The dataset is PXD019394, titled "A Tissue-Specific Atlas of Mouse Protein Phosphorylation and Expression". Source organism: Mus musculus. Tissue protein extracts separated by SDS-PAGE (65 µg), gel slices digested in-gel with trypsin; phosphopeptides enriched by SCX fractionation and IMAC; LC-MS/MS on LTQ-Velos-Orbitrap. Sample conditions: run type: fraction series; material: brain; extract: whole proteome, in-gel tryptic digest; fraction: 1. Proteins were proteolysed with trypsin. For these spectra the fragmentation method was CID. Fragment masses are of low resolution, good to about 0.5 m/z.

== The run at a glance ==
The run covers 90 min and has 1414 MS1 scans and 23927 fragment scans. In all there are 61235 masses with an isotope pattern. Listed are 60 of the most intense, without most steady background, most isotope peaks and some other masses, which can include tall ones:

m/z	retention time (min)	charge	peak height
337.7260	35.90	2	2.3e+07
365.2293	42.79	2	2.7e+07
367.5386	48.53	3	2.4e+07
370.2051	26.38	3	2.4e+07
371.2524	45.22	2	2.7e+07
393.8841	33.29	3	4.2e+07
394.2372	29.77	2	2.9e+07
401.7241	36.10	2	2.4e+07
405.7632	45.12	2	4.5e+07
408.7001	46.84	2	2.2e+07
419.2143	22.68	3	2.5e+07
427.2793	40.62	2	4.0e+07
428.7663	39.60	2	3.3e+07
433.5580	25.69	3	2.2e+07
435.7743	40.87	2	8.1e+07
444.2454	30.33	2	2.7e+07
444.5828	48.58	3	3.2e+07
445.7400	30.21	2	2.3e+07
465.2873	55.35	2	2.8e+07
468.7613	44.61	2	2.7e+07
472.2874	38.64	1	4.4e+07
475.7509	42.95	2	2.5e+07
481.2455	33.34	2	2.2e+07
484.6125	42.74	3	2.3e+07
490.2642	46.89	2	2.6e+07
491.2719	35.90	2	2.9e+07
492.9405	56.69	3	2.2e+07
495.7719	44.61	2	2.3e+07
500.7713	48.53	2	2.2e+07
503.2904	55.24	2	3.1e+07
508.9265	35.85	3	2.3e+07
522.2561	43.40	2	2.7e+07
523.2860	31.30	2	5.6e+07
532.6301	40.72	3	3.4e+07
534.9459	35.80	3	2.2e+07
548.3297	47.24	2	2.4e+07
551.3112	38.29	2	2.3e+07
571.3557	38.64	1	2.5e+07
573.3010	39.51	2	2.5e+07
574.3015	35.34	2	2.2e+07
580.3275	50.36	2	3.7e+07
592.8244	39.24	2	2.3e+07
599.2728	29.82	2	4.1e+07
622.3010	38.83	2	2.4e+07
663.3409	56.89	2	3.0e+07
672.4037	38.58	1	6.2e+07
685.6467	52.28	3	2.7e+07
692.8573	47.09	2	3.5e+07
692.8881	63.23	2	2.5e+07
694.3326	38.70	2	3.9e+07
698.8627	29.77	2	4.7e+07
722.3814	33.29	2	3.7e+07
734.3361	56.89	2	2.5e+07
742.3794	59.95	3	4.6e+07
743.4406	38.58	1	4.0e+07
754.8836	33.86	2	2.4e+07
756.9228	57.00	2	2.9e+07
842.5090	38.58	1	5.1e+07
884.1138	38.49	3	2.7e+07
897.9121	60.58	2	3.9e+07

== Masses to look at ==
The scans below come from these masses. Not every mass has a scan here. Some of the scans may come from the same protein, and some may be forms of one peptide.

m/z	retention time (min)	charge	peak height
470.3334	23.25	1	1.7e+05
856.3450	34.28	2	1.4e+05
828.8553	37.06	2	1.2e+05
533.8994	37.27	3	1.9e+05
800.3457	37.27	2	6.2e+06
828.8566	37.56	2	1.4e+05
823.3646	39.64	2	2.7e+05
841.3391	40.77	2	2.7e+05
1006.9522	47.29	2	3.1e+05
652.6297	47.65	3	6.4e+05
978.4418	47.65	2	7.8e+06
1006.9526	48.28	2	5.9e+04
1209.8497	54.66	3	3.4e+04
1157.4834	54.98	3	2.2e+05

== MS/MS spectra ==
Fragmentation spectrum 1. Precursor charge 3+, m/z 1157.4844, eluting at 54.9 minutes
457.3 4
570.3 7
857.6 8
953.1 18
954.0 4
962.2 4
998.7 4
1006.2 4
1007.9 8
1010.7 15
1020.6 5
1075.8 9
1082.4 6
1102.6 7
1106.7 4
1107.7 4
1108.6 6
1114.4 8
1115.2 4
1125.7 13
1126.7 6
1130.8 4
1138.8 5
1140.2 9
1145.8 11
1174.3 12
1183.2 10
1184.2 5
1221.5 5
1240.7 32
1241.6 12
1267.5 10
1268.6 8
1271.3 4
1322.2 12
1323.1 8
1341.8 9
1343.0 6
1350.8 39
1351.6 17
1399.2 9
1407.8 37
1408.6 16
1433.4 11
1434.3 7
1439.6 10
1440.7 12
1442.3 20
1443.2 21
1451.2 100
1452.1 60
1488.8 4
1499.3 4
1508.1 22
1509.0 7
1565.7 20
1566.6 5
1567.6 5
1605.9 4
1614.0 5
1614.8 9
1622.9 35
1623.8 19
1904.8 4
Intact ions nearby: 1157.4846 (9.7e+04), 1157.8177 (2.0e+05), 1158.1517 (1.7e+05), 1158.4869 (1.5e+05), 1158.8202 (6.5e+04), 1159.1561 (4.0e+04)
Fragment annotation:
m/z 457.3: b4
m/z 570.3: b5
m/z 857.6: y7
m/z 953.1: y17 2+
m/z 1007.9: b19-NH3 2+ or b19-H2O 2+
m/z 1010.7: y18 2+
m/z 1020.6: y8
m/z 1082.4: y29 3+
m/z 1102.6: b21 2+
m/z 1106.7: b10
m/z 1107.7: y9
m/z 1125.7: y20 2+
m/z 1183.2: y21 2+
m/z 1221.5: b11
m/z 1240.7: y22 2+
m/z 1267.5: y10
m/z 1268.6: y10 13C
m/z 1322.2: y23 2+
m/z 1350.8: y24 2+
m/z 1407.8: y25 2+
m/z 1439.6: y12
m/z 1442.3: y26-H2O 2+
m/z 1451.2: y26 2+
m/z 1508.1: y27 2+
m/z 1622.9: y29 2+
m/z 1904.8: y17
Proposed peptide: LLDDISNGYDDTEDGGHTLGDC(+57.02)SYSYETTEK
Confidence in the match: confident, 99%
Runners-up: none
Protein: Microtubule-associated protein 1B (Map1b, P14873)

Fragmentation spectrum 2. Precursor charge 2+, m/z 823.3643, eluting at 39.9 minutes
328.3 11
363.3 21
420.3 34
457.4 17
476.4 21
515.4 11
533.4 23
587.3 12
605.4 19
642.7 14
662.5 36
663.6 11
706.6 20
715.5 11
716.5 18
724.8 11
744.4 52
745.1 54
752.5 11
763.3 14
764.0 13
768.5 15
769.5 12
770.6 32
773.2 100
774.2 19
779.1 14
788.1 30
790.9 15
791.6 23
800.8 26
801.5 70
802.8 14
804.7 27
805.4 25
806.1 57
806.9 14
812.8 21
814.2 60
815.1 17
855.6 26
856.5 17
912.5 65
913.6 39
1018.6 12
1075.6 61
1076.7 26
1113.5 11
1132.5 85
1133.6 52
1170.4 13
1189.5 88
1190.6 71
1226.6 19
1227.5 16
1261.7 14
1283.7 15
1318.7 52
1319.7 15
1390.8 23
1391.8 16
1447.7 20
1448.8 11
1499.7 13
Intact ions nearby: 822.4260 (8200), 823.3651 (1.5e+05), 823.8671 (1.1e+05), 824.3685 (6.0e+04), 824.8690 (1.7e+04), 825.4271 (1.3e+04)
Fragment annotation:
m/z 328.3: b3
m/z 363.3: y3
m/z 476.4: y4
m/z 587.3: y5-H2O
m/z 605.4: y5
m/z 768.5: y6
m/z 773.2: y13 2+
m/z 791.6: b7
m/z 814.2: parent-H2O 2+
m/z 855.6: y7
m/z 856.5: y7 13C
m/z 1018.6: y8
m/z 1075.6: y9
m/z 1076.7: y9 13C
m/z 1132.5: y10
m/z 1133.6: y10 13C
m/z 1170.4: b10
m/z 1283.7: b11
m/z 1318.7: y11
m/z 1319.7: y11 13C
m/z 1447.7: y12
m/z 1448.8: y12 13C
m/z 1499.7: b13
Proposed peptide: TPEE(+57.02)GGYSYEISEK
Confidence in the match: doubtful, 20%
Runners-up: (+57.02)-TPEEGGYSYEISEK (doubtful, 15%); TPEEGGYSYEISE(+57.02)K (doubtful, 10%); TPEEGGYSYE(+57.02)ISEK (doubtful, 5%)
The site of the modification is ambiguous.
Protein: Microtubule-associated protein 1B (Map1b, P14873), if the peptide is right

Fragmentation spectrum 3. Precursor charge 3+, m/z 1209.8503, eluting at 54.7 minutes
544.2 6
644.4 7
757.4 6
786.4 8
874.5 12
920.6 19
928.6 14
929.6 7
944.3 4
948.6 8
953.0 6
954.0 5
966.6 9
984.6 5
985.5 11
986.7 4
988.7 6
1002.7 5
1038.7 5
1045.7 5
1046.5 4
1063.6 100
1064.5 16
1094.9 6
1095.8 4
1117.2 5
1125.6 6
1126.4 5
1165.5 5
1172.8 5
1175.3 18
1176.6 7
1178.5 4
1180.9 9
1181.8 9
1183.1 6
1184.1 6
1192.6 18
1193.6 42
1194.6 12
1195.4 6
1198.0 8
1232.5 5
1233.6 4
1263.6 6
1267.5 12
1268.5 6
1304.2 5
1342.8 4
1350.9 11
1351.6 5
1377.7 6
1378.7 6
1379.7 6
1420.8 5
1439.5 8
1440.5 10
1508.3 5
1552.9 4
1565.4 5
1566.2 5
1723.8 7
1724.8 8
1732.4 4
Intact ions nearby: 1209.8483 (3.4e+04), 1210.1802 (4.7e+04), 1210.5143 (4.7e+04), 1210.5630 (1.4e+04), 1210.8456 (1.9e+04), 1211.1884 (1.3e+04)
Against scan 1, this peptide measures about 157.10 Da heavier. The peaks in common include that scan's y10, y12, y17 2+, y20 2+, y21 2+, y24 2+ and y27 2+. Moved by the same mass, divided by the ion's charge: scan 1's b10 to 1263.6 (b11 here), b11 to 1378.7 (b12 here), b21 2+ to 1180.9 (b22 2+ here).
Fragment annotation:
m/z 928.6: b8
m/z 929.6: b8 13C
m/z 953.0: y17 2+
m/z 985.5: b9
m/z 1094.9: b20 2+
m/z 1125.6: y20 2+
m/z 1180.9: b22 2+
m/z 1183.1: y21 2+
m/z 1263.6: b11
m/z 1267.5: y10
m/z 1268.5: y10 13C
m/z 1350.9: y24 2+
m/z 1378.7: b12
m/z 1379.7: b12 13C
m/z 1439.5: y12
m/z 1508.3: y27 2+
m/z 1723.8: b15
m/z 1724.8: b15 13C
Proposed peptide: RLLDDISN(+0.98)GYDDTEDGGHTLGDC(+57.02)SYSYETTEK
Confidence in the match: fairly confident, 85%
Runners-up: none
Protein: Microtubule-associated protein 1B (Map1b, P14873)

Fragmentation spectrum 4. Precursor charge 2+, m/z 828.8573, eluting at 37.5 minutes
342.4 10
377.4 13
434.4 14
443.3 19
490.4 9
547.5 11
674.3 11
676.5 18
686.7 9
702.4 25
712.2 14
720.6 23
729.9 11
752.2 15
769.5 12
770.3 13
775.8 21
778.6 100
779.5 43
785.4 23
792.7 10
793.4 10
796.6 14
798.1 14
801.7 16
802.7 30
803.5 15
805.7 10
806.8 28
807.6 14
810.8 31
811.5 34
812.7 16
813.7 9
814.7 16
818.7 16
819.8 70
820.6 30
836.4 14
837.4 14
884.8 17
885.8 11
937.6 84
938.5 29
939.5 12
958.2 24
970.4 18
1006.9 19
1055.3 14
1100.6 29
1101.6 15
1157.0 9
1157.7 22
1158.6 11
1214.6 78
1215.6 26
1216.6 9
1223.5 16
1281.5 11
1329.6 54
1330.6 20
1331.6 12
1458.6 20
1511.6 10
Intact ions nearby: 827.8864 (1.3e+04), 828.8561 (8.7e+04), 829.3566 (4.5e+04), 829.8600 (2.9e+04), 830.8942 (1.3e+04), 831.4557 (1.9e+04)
Fragment annotation:
m/z 434.4: y3
m/z 443.3: b4
m/z 547.5: y4
m/z 676.5: y5
m/z 702.4: b7-H2O
m/z 729.9: y12 2+
m/z 778.6: y13 2+
m/z 819.8: parent-H2O 2+
m/z 836.4: y6
m/z 937.6: y7
m/z 938.5: y7 13C
m/z 1100.6: y8
m/z 1101.6: y8 13C
m/z 1157.7: y9
m/z 1158.6: y9 13C
m/z 1214.6: y10
m/z 1215.6: y10 13C
m/z 1223.5: b11
m/z 1329.6: y11
m/z 1330.6: y11 13C
m/z 1458.6: y12
Proposed peptide: TPEDGGYTC(+57.02)EITE(+57.02)K
Confidence in the match: tentative, 55%
Runners-up: TPEDGGYTC(+57.02)E(+57.02)ITEK (doubtful, 15%)
The site of the modification is ambiguous.
Protein: Microtubule-associated protein 1B (Map1b, P14873), if the peptide is right

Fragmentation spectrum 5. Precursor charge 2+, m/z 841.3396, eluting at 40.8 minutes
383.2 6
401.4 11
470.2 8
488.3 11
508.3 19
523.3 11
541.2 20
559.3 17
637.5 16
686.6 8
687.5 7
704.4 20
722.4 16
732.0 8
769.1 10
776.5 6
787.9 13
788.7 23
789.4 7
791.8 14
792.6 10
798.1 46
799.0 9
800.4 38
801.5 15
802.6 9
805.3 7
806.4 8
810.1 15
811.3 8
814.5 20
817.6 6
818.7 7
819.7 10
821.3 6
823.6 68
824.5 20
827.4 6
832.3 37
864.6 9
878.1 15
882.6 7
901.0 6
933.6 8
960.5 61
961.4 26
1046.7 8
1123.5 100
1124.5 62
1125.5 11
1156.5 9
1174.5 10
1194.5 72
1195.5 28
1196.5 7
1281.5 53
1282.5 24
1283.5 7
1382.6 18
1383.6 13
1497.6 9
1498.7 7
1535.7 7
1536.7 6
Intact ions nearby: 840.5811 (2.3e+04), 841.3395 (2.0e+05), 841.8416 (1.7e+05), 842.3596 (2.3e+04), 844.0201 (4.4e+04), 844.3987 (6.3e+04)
Fragment annotation:
m/z 383.2: b4-H2O
m/z 401.4: b4
m/z 470.2: b5-H2O
m/z 488.3: b5
m/z 508.3: y4
m/z 541.2: b6-H2O
m/z 559.3: b6
m/z 637.5: y5
m/z 704.4: b7-H2O
m/z 722.4: b7
m/z 798.1: y13 2+
m/z 800.4: y6
m/z 801.5: y6 13C
m/z 832.3: parent-H2O 2+
m/z 882.6: b8
m/z 960.5: y7
m/z 961.4: y7 13C
m/z 1123.5: y8
m/z 1124.5: y8 13C
m/z 1156.5: b10-H2O
m/z 1174.5: b10
m/z 1194.5: y9
m/z 1195.5: y9 13C
m/z 1281.5: y10
m/z 1282.5: y10 13C
m/z 1382.6: y11
m/z 1383.6: y11 13C
m/z 1497.6: y12
m/z 1498.7: y12 13C
m/z 1535.7: b13
m/z 1536.7: b13 13C
Proposed peptide: SPDTSAYC(+57.02)YETMEK
Confidence in the match: confident, 99%
Runners-up: none
Protein: Microtubule-associated protein 1B (Map1b, P14873)

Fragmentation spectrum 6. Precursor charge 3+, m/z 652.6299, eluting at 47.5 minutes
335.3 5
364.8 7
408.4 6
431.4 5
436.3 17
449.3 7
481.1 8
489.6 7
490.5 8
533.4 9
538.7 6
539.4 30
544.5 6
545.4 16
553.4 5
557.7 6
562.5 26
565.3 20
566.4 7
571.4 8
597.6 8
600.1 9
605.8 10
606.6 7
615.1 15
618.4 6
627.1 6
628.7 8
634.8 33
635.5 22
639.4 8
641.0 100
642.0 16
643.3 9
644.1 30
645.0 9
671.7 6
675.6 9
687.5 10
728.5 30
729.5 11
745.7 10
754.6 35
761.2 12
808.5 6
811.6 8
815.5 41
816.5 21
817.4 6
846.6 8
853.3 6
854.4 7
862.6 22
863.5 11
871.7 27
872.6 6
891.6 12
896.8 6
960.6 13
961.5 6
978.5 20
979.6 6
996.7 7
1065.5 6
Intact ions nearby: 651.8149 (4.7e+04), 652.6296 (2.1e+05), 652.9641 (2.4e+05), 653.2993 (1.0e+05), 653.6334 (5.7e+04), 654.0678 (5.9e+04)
Fragment annotation:
m/z 335.3: y3
m/z 364.8: y6 2+
m/z 408.4: y7 2+
m/z 431.4: b4-H2O
m/z 436.3: y4
m/z 449.3: b4
m/z 533.4: y9 2+
m/z 562.5: b10-H2O 2+
m/z 565.3: y5
m/z 566.4: y5 13C
m/z 571.4: b10 2+
m/z 615.1: b11 2+
m/z 687.5: b12-H2O 2+
m/z 728.5: y6
m/z 729.5: y6 13C
m/z 754.6: y13 2+
m/z 761.2: b13 2+
m/z 811.6: b14 2+
m/z 815.5: y7
m/z 816.5: y7 13C
m/z 862.6: y15-H2O 2+
m/z 871.7: y15 2+
m/z 891.6: b8
m/z 960.6: b9-H2O or y8-H2O
m/z 978.5: y8 or b9
m/z 1065.5: y9
Proposed peptide: ITSFPESESYSYETSTK
Confidence in the match: confident, 99%
Runners-up: none
Protein: Microtubule-associated protein 1B (Map1b, P14873)

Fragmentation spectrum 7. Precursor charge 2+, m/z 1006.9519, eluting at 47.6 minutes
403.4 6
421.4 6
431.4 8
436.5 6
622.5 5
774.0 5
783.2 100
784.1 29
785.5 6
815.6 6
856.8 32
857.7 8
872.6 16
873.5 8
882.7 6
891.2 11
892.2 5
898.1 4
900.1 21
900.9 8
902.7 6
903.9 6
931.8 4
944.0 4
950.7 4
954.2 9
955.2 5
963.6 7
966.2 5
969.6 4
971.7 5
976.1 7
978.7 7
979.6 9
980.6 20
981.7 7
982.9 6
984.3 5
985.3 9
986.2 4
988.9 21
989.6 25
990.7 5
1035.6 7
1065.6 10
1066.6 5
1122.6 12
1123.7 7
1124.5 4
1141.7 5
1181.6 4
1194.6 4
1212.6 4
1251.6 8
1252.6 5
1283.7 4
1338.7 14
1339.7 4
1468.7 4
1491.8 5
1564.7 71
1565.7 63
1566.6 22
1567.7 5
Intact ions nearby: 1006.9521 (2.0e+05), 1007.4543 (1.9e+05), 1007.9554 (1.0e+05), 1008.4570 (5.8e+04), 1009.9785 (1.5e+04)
Against scan 6, this peptide measures about 57.02 Da heavier. The peaks in common include that scan's y4. Moved by the same mass, divided by the ion's charge: scan 6's y5 to 622.5, y6 to 785.5, y7 to 872.6, y9 to 1122.6, y13 2+ to 783.2.
Fragment annotation:
m/z 421.4: a4
m/z 431.4: b4-H2O
m/z 436.5: y4
m/z 622.5: y5
m/z 783.2: y13 2+
m/z 785.5: y6
m/z 856.8: y14 2+
m/z 872.6: y7
m/z 900.1: y15 2+
m/z 978.7: b9
m/z 1035.6: y8
m/z 1122.6: y9
m/z 1141.7: b10
m/z 1251.6: y10
m/z 1252.6: y10 13C
m/z 1338.7: y11
m/z 1339.7: y11 13C
m/z 1564.7: y13
m/z 1565.7: y13 13C
Proposed peptide: ITSFPESESYSYE(+57.02)TSTK
Confidence in the match: fairly confident, 85%
Runners-up: none
Protein: Microtubule-associated protein 1B (Map1b, P14873)

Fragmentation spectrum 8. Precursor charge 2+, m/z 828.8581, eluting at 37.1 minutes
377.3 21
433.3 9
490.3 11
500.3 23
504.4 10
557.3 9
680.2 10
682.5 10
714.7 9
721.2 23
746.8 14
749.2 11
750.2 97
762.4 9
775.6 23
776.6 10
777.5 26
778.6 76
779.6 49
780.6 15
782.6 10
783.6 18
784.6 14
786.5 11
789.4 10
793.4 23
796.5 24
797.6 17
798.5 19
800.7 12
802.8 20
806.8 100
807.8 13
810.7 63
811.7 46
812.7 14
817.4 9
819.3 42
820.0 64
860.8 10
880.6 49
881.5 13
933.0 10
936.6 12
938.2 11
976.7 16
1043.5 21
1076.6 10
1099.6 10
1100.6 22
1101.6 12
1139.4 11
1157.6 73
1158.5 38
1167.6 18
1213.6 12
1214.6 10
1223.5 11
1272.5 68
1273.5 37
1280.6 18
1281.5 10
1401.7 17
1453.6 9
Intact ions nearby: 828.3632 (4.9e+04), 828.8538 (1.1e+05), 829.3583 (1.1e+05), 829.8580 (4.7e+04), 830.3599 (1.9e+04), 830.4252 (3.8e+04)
Fragment annotation:
m/z 377.3: y3
m/z 490.3: y4
m/z 500.3: b4
m/z 557.3: b5
m/z 750.2: y13 2+
m/z 762.4: y6-NH3
m/z 777.5: b7
m/z 820.0: parent-H2O 2+
m/z 880.6: y7
m/z 881.5: y7 13C
m/z 1043.5: y8
m/z 1100.6: y9
m/z 1101.6: y9 13C
m/z 1157.6: y10
m/z 1158.5: y10 13C
m/z 1167.6: b10
m/z 1272.5: y11
m/z 1273.5: y11 13C
m/z 1280.6: b11
m/z 1281.5: b11 13C
m/z 1401.7: y12
Proposed peptide: (+57.02)-TPEDGGYTC(+57.02)EITEK
Confidence in the match: tentative, 55%
Runners-up: TPE(+57.02)DGGYTC(+57.02)EITEK (doubtful, 10%)
The site of the modification is ambiguous.
Protein: Microtubule-associated protein 1B (Map1b, P14873), if the peptide is right

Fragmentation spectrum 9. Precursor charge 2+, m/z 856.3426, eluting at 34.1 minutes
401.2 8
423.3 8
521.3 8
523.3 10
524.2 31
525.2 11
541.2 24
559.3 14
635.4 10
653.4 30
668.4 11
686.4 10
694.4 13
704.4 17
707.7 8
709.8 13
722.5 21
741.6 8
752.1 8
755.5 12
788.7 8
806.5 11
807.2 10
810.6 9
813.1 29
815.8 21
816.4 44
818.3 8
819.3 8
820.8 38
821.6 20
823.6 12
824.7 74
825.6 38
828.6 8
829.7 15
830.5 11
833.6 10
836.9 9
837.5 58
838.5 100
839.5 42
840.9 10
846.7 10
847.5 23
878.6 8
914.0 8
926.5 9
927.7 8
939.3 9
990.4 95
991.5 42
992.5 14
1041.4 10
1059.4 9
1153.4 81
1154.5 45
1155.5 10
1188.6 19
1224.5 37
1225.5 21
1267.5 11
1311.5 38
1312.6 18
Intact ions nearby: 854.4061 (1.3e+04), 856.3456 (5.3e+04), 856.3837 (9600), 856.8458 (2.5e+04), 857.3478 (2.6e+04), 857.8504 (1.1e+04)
Relative to scan 5, this peptide measures about 30.01 Da heavier. Shared peaks include scan 5's b4 and b6. Moved by the same mass, divided by the ion's charge: scan 5's y7 to 990.4, y8 to 1153.4, y9 to 1224.5, y10 to 1311.5, y13 2+ to 813.1.
Fragment annotation:
m/z 401.2: b4
m/z 423.3: y3
m/z 524.2: y4
m/z 525.2: y4 13C
m/z 541.2: b6-H2O
m/z 559.3: b6
m/z 653.4: y5
m/z 704.4: b7-H2O
m/z 813.1: y13 2+
m/z 816.4: y6
m/z 847.5: parent-H2O 2+
m/z 990.4: y7
m/z 991.5: y7 13C
m/z 1041.4: b9-H2O
m/z 1059.4: b9
m/z 1153.4: y8
m/z 1154.5: y8 13C
m/z 1188.6: b10
m/z 1224.5: y9
m/z 1225.5: y9 13C
m/z 1311.5: y10
m/z 1312.6: y10 13C
Proposed peptide: SPDTSAYC(+71.04)YETM(+15.99)EK
Confidence in the match: leaning, 75%
Runners-up: none
Protein: Microtubule-associated protein 1B (Map1b, P14873), if the peptide is right

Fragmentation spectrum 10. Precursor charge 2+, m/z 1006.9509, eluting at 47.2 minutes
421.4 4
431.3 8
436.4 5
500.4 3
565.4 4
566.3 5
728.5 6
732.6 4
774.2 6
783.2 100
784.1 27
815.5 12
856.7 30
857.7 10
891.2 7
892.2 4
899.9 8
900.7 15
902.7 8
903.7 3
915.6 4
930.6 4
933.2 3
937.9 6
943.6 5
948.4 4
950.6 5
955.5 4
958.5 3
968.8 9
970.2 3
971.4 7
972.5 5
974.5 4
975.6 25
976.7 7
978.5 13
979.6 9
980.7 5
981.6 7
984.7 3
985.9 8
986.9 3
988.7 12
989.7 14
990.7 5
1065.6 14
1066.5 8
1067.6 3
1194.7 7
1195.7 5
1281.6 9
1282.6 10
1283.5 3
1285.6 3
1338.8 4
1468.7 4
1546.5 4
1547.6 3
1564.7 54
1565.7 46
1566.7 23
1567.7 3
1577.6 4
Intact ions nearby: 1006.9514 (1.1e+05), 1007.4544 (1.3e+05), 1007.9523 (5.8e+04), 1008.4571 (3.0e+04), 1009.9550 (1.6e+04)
Same precursor as scan 7 and at about the same time. A modification may sit on another residue here, which would move the fragments between the two sites. The peaks in common include scan 7's y4, y13, y13 2+ and y14 2+.
Fragment annotation:
m/z 421.4: a4
m/z 431.3: b4-H2O
m/z 436.4: y4
m/z 565.4: y5
m/z 728.5: y6
m/z 732.6: b6
m/z 783.2: y13 2+
m/z 815.5: y7
m/z 856.7: y14 2+
m/z 930.6: b8-H2O
m/z 948.4: b8
m/z 950.6: y16 2+
m/z 978.5: y8
m/z 979.6: y8 13C
m/z 1065.6: y9
m/z 1066.5: y9 13C
m/z 1194.7: y10
m/z 1195.7: y10 13C
m/z 1281.6: y11
m/z 1285.6: b11
m/z 1564.7: y13
m/z 1565.7: y13 13C
m/z 1577.6: b13
Proposed peptide: ITSFPE(+57.02)SESYSYETSTK
Confidence in the match: leaning, 70%
Runners-up: none
Protein: Microtubule-associated protein 1B (Map1b, P14873), if the peptide is right

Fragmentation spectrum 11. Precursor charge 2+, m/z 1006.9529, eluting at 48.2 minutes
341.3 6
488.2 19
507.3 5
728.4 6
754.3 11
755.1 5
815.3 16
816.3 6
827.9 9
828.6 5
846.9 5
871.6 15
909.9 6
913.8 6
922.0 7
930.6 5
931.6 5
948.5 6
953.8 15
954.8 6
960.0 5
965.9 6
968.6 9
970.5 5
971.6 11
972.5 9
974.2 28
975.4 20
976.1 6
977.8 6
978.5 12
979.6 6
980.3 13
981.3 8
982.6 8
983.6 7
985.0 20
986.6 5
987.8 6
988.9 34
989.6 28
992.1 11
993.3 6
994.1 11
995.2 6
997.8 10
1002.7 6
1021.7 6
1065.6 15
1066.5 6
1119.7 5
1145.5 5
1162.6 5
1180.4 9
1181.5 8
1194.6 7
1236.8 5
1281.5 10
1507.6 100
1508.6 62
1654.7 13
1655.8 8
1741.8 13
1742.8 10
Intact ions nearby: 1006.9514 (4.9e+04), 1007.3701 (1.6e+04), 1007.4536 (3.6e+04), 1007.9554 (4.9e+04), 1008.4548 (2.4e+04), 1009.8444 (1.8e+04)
Against scan 6, the neutral mass is about 57.02 Da heavier. Shared peaks include that scan's y6, y7, y9, y13 2+ and y15 2+. Moved by the same mass: scan 6's b8 to 948.5.
Fragment annotation:
m/z 341.3: b3-H2O
m/z 488.2: b4-H2O
m/z 728.4: y6
m/z 754.3: y13 2+
m/z 815.3: y7
m/z 816.3: y7 13C
m/z 827.9: y14 2+
m/z 871.6: y15 2+
m/z 922.0: y16 2+
m/z 930.6: b8-H2O
m/z 948.5: b8
m/z 978.5: y8
m/z 979.6: y8 13C
m/z 997.8: parent-H2O 2+
m/z 1065.6: y9
m/z 1066.5: y9 13C
m/z 1180.4: b10-H2O
m/z 1181.5: b10-H2O 13C
m/z 1194.6: y10
m/z 1281.5: y11
m/z 1507.6: y13
m/z 1508.6: y13 13C
m/z 1654.7: y14
m/z 1655.8: y14 13C
m/z 1741.8: y15
m/z 1742.8: y15 13C
Proposed peptide: (+57.02)-ITSFPESESYSYETSTK
Confidence in the match: leaning, 75%
Runners-up: none
Protein: Microtubule-associated protein 1B (Map1b, P14873), if the peptide is right

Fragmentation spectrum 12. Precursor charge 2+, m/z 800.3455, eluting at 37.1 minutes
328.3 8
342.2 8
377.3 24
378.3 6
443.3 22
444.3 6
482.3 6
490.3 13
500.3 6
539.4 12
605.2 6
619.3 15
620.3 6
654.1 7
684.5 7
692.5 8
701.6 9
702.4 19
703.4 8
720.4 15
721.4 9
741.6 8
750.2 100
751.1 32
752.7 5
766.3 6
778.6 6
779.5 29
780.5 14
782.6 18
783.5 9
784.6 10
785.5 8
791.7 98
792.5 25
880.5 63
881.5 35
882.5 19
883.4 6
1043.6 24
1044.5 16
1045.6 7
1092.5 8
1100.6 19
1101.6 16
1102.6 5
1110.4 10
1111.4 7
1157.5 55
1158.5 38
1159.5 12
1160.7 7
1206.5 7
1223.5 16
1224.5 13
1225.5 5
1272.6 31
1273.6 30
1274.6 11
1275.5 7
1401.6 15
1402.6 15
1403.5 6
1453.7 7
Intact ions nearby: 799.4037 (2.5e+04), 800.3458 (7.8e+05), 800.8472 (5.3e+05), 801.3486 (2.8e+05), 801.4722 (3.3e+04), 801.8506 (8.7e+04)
Fragment annotation:
m/z 328.3: b3
m/z 377.3: y3
m/z 378.3: y3 13C
m/z 443.3: b4
m/z 444.3: b4 13C
m/z 482.3: b5-H2O
m/z 490.3: y4
m/z 500.3: b5
m/z 539.4: b6-H2O
m/z 619.3: y5
m/z 620.3: y5 13C
m/z 701.6: y12 2+
m/z 720.4: b7
m/z 721.4: b7 13C
m/z 750.2: y13 2+
m/z 779.5: y6
m/z 780.5: y6 13C
m/z 791.7: parent-H2O 2+
m/z 880.5: y7
m/z 881.5: y7 13C
m/z 1043.6: y8
m/z 1044.5: y8 13C
m/z 1092.5: b10-H2O
m/z 1100.6: y9
m/z 1101.6: y9 13C
m/z 1110.4: b10
m/z 1111.4: b10 13C
m/z 1157.5: y10
m/z 1158.5: y10 13C
m/z 1223.5: b11
m/z 1224.5: b11 13C
m/z 1272.6: y11
m/z 1273.6: y11 13C
m/z 1401.6: y12
m/z 1402.6: y12 13C
m/z 1453.7: b13
Proposed peptide: TPEDGGYTC(+57.02)EITEK
Confidence in the match: confident, 99%
Runners-up: none
Protein: Microtubule-associated protein 1B (Map1b, P14873)

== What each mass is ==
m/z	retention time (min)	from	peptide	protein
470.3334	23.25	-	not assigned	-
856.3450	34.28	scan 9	SPDTSAYC(+71.04)YETM(+15.99)EK (uncertain)	Map1b, if the peptide is right
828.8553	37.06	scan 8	(+57.02)-TPEDGGYTC(+57.02)EITEK (uncertain)	Map1b, if the peptide is right
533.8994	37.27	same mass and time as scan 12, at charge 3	TPEDGGYTC(+57.02)EITEK	Map1b
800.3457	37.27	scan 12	TPEDGGYTC(+57.02)EITEK	Map1b
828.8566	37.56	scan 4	TPEDGGYTC(+57.02)EITE(+57.02)K (uncertain)	Map1b, if the peptide is right
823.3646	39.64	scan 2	TPEE(+57.02)GGYSYEISEK (only a guess)	Map1b, if the peptide is right
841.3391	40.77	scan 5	SPDTSAYC(+57.02)YETMEK	Map1b
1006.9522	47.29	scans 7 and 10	ITSFPESESYSYE(+57.02)TSTK	Map1b
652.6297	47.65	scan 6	ITSFPESESYSYETSTK	Map1b
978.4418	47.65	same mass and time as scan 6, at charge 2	ITSFPESESYSYETSTK	Map1b
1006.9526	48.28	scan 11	(+57.02)-ITSFPESESYSYETSTK (uncertain)	Map1b, if the peptide is right
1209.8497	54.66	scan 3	RLLDDISN(+0.98)GYDDTEDGGHTLGDC(+57.02)SYSYETTEK	Map1b
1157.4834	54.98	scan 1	LLDDISNGYDDTEDGGHTLGDC(+57.02)SYSYETTEK	Map1b

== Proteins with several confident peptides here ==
- Scans 1, 3, 5, 6, 7 and 12: 5 peptides of Microtubule-associated protein 1B (Map1b, P14873). These scans cover residues 1928-1941, 1978-2026 and 2030-2043 of its 2464 residues. Scans 2, 4, 8, 9, 10 and 11 may belong here too.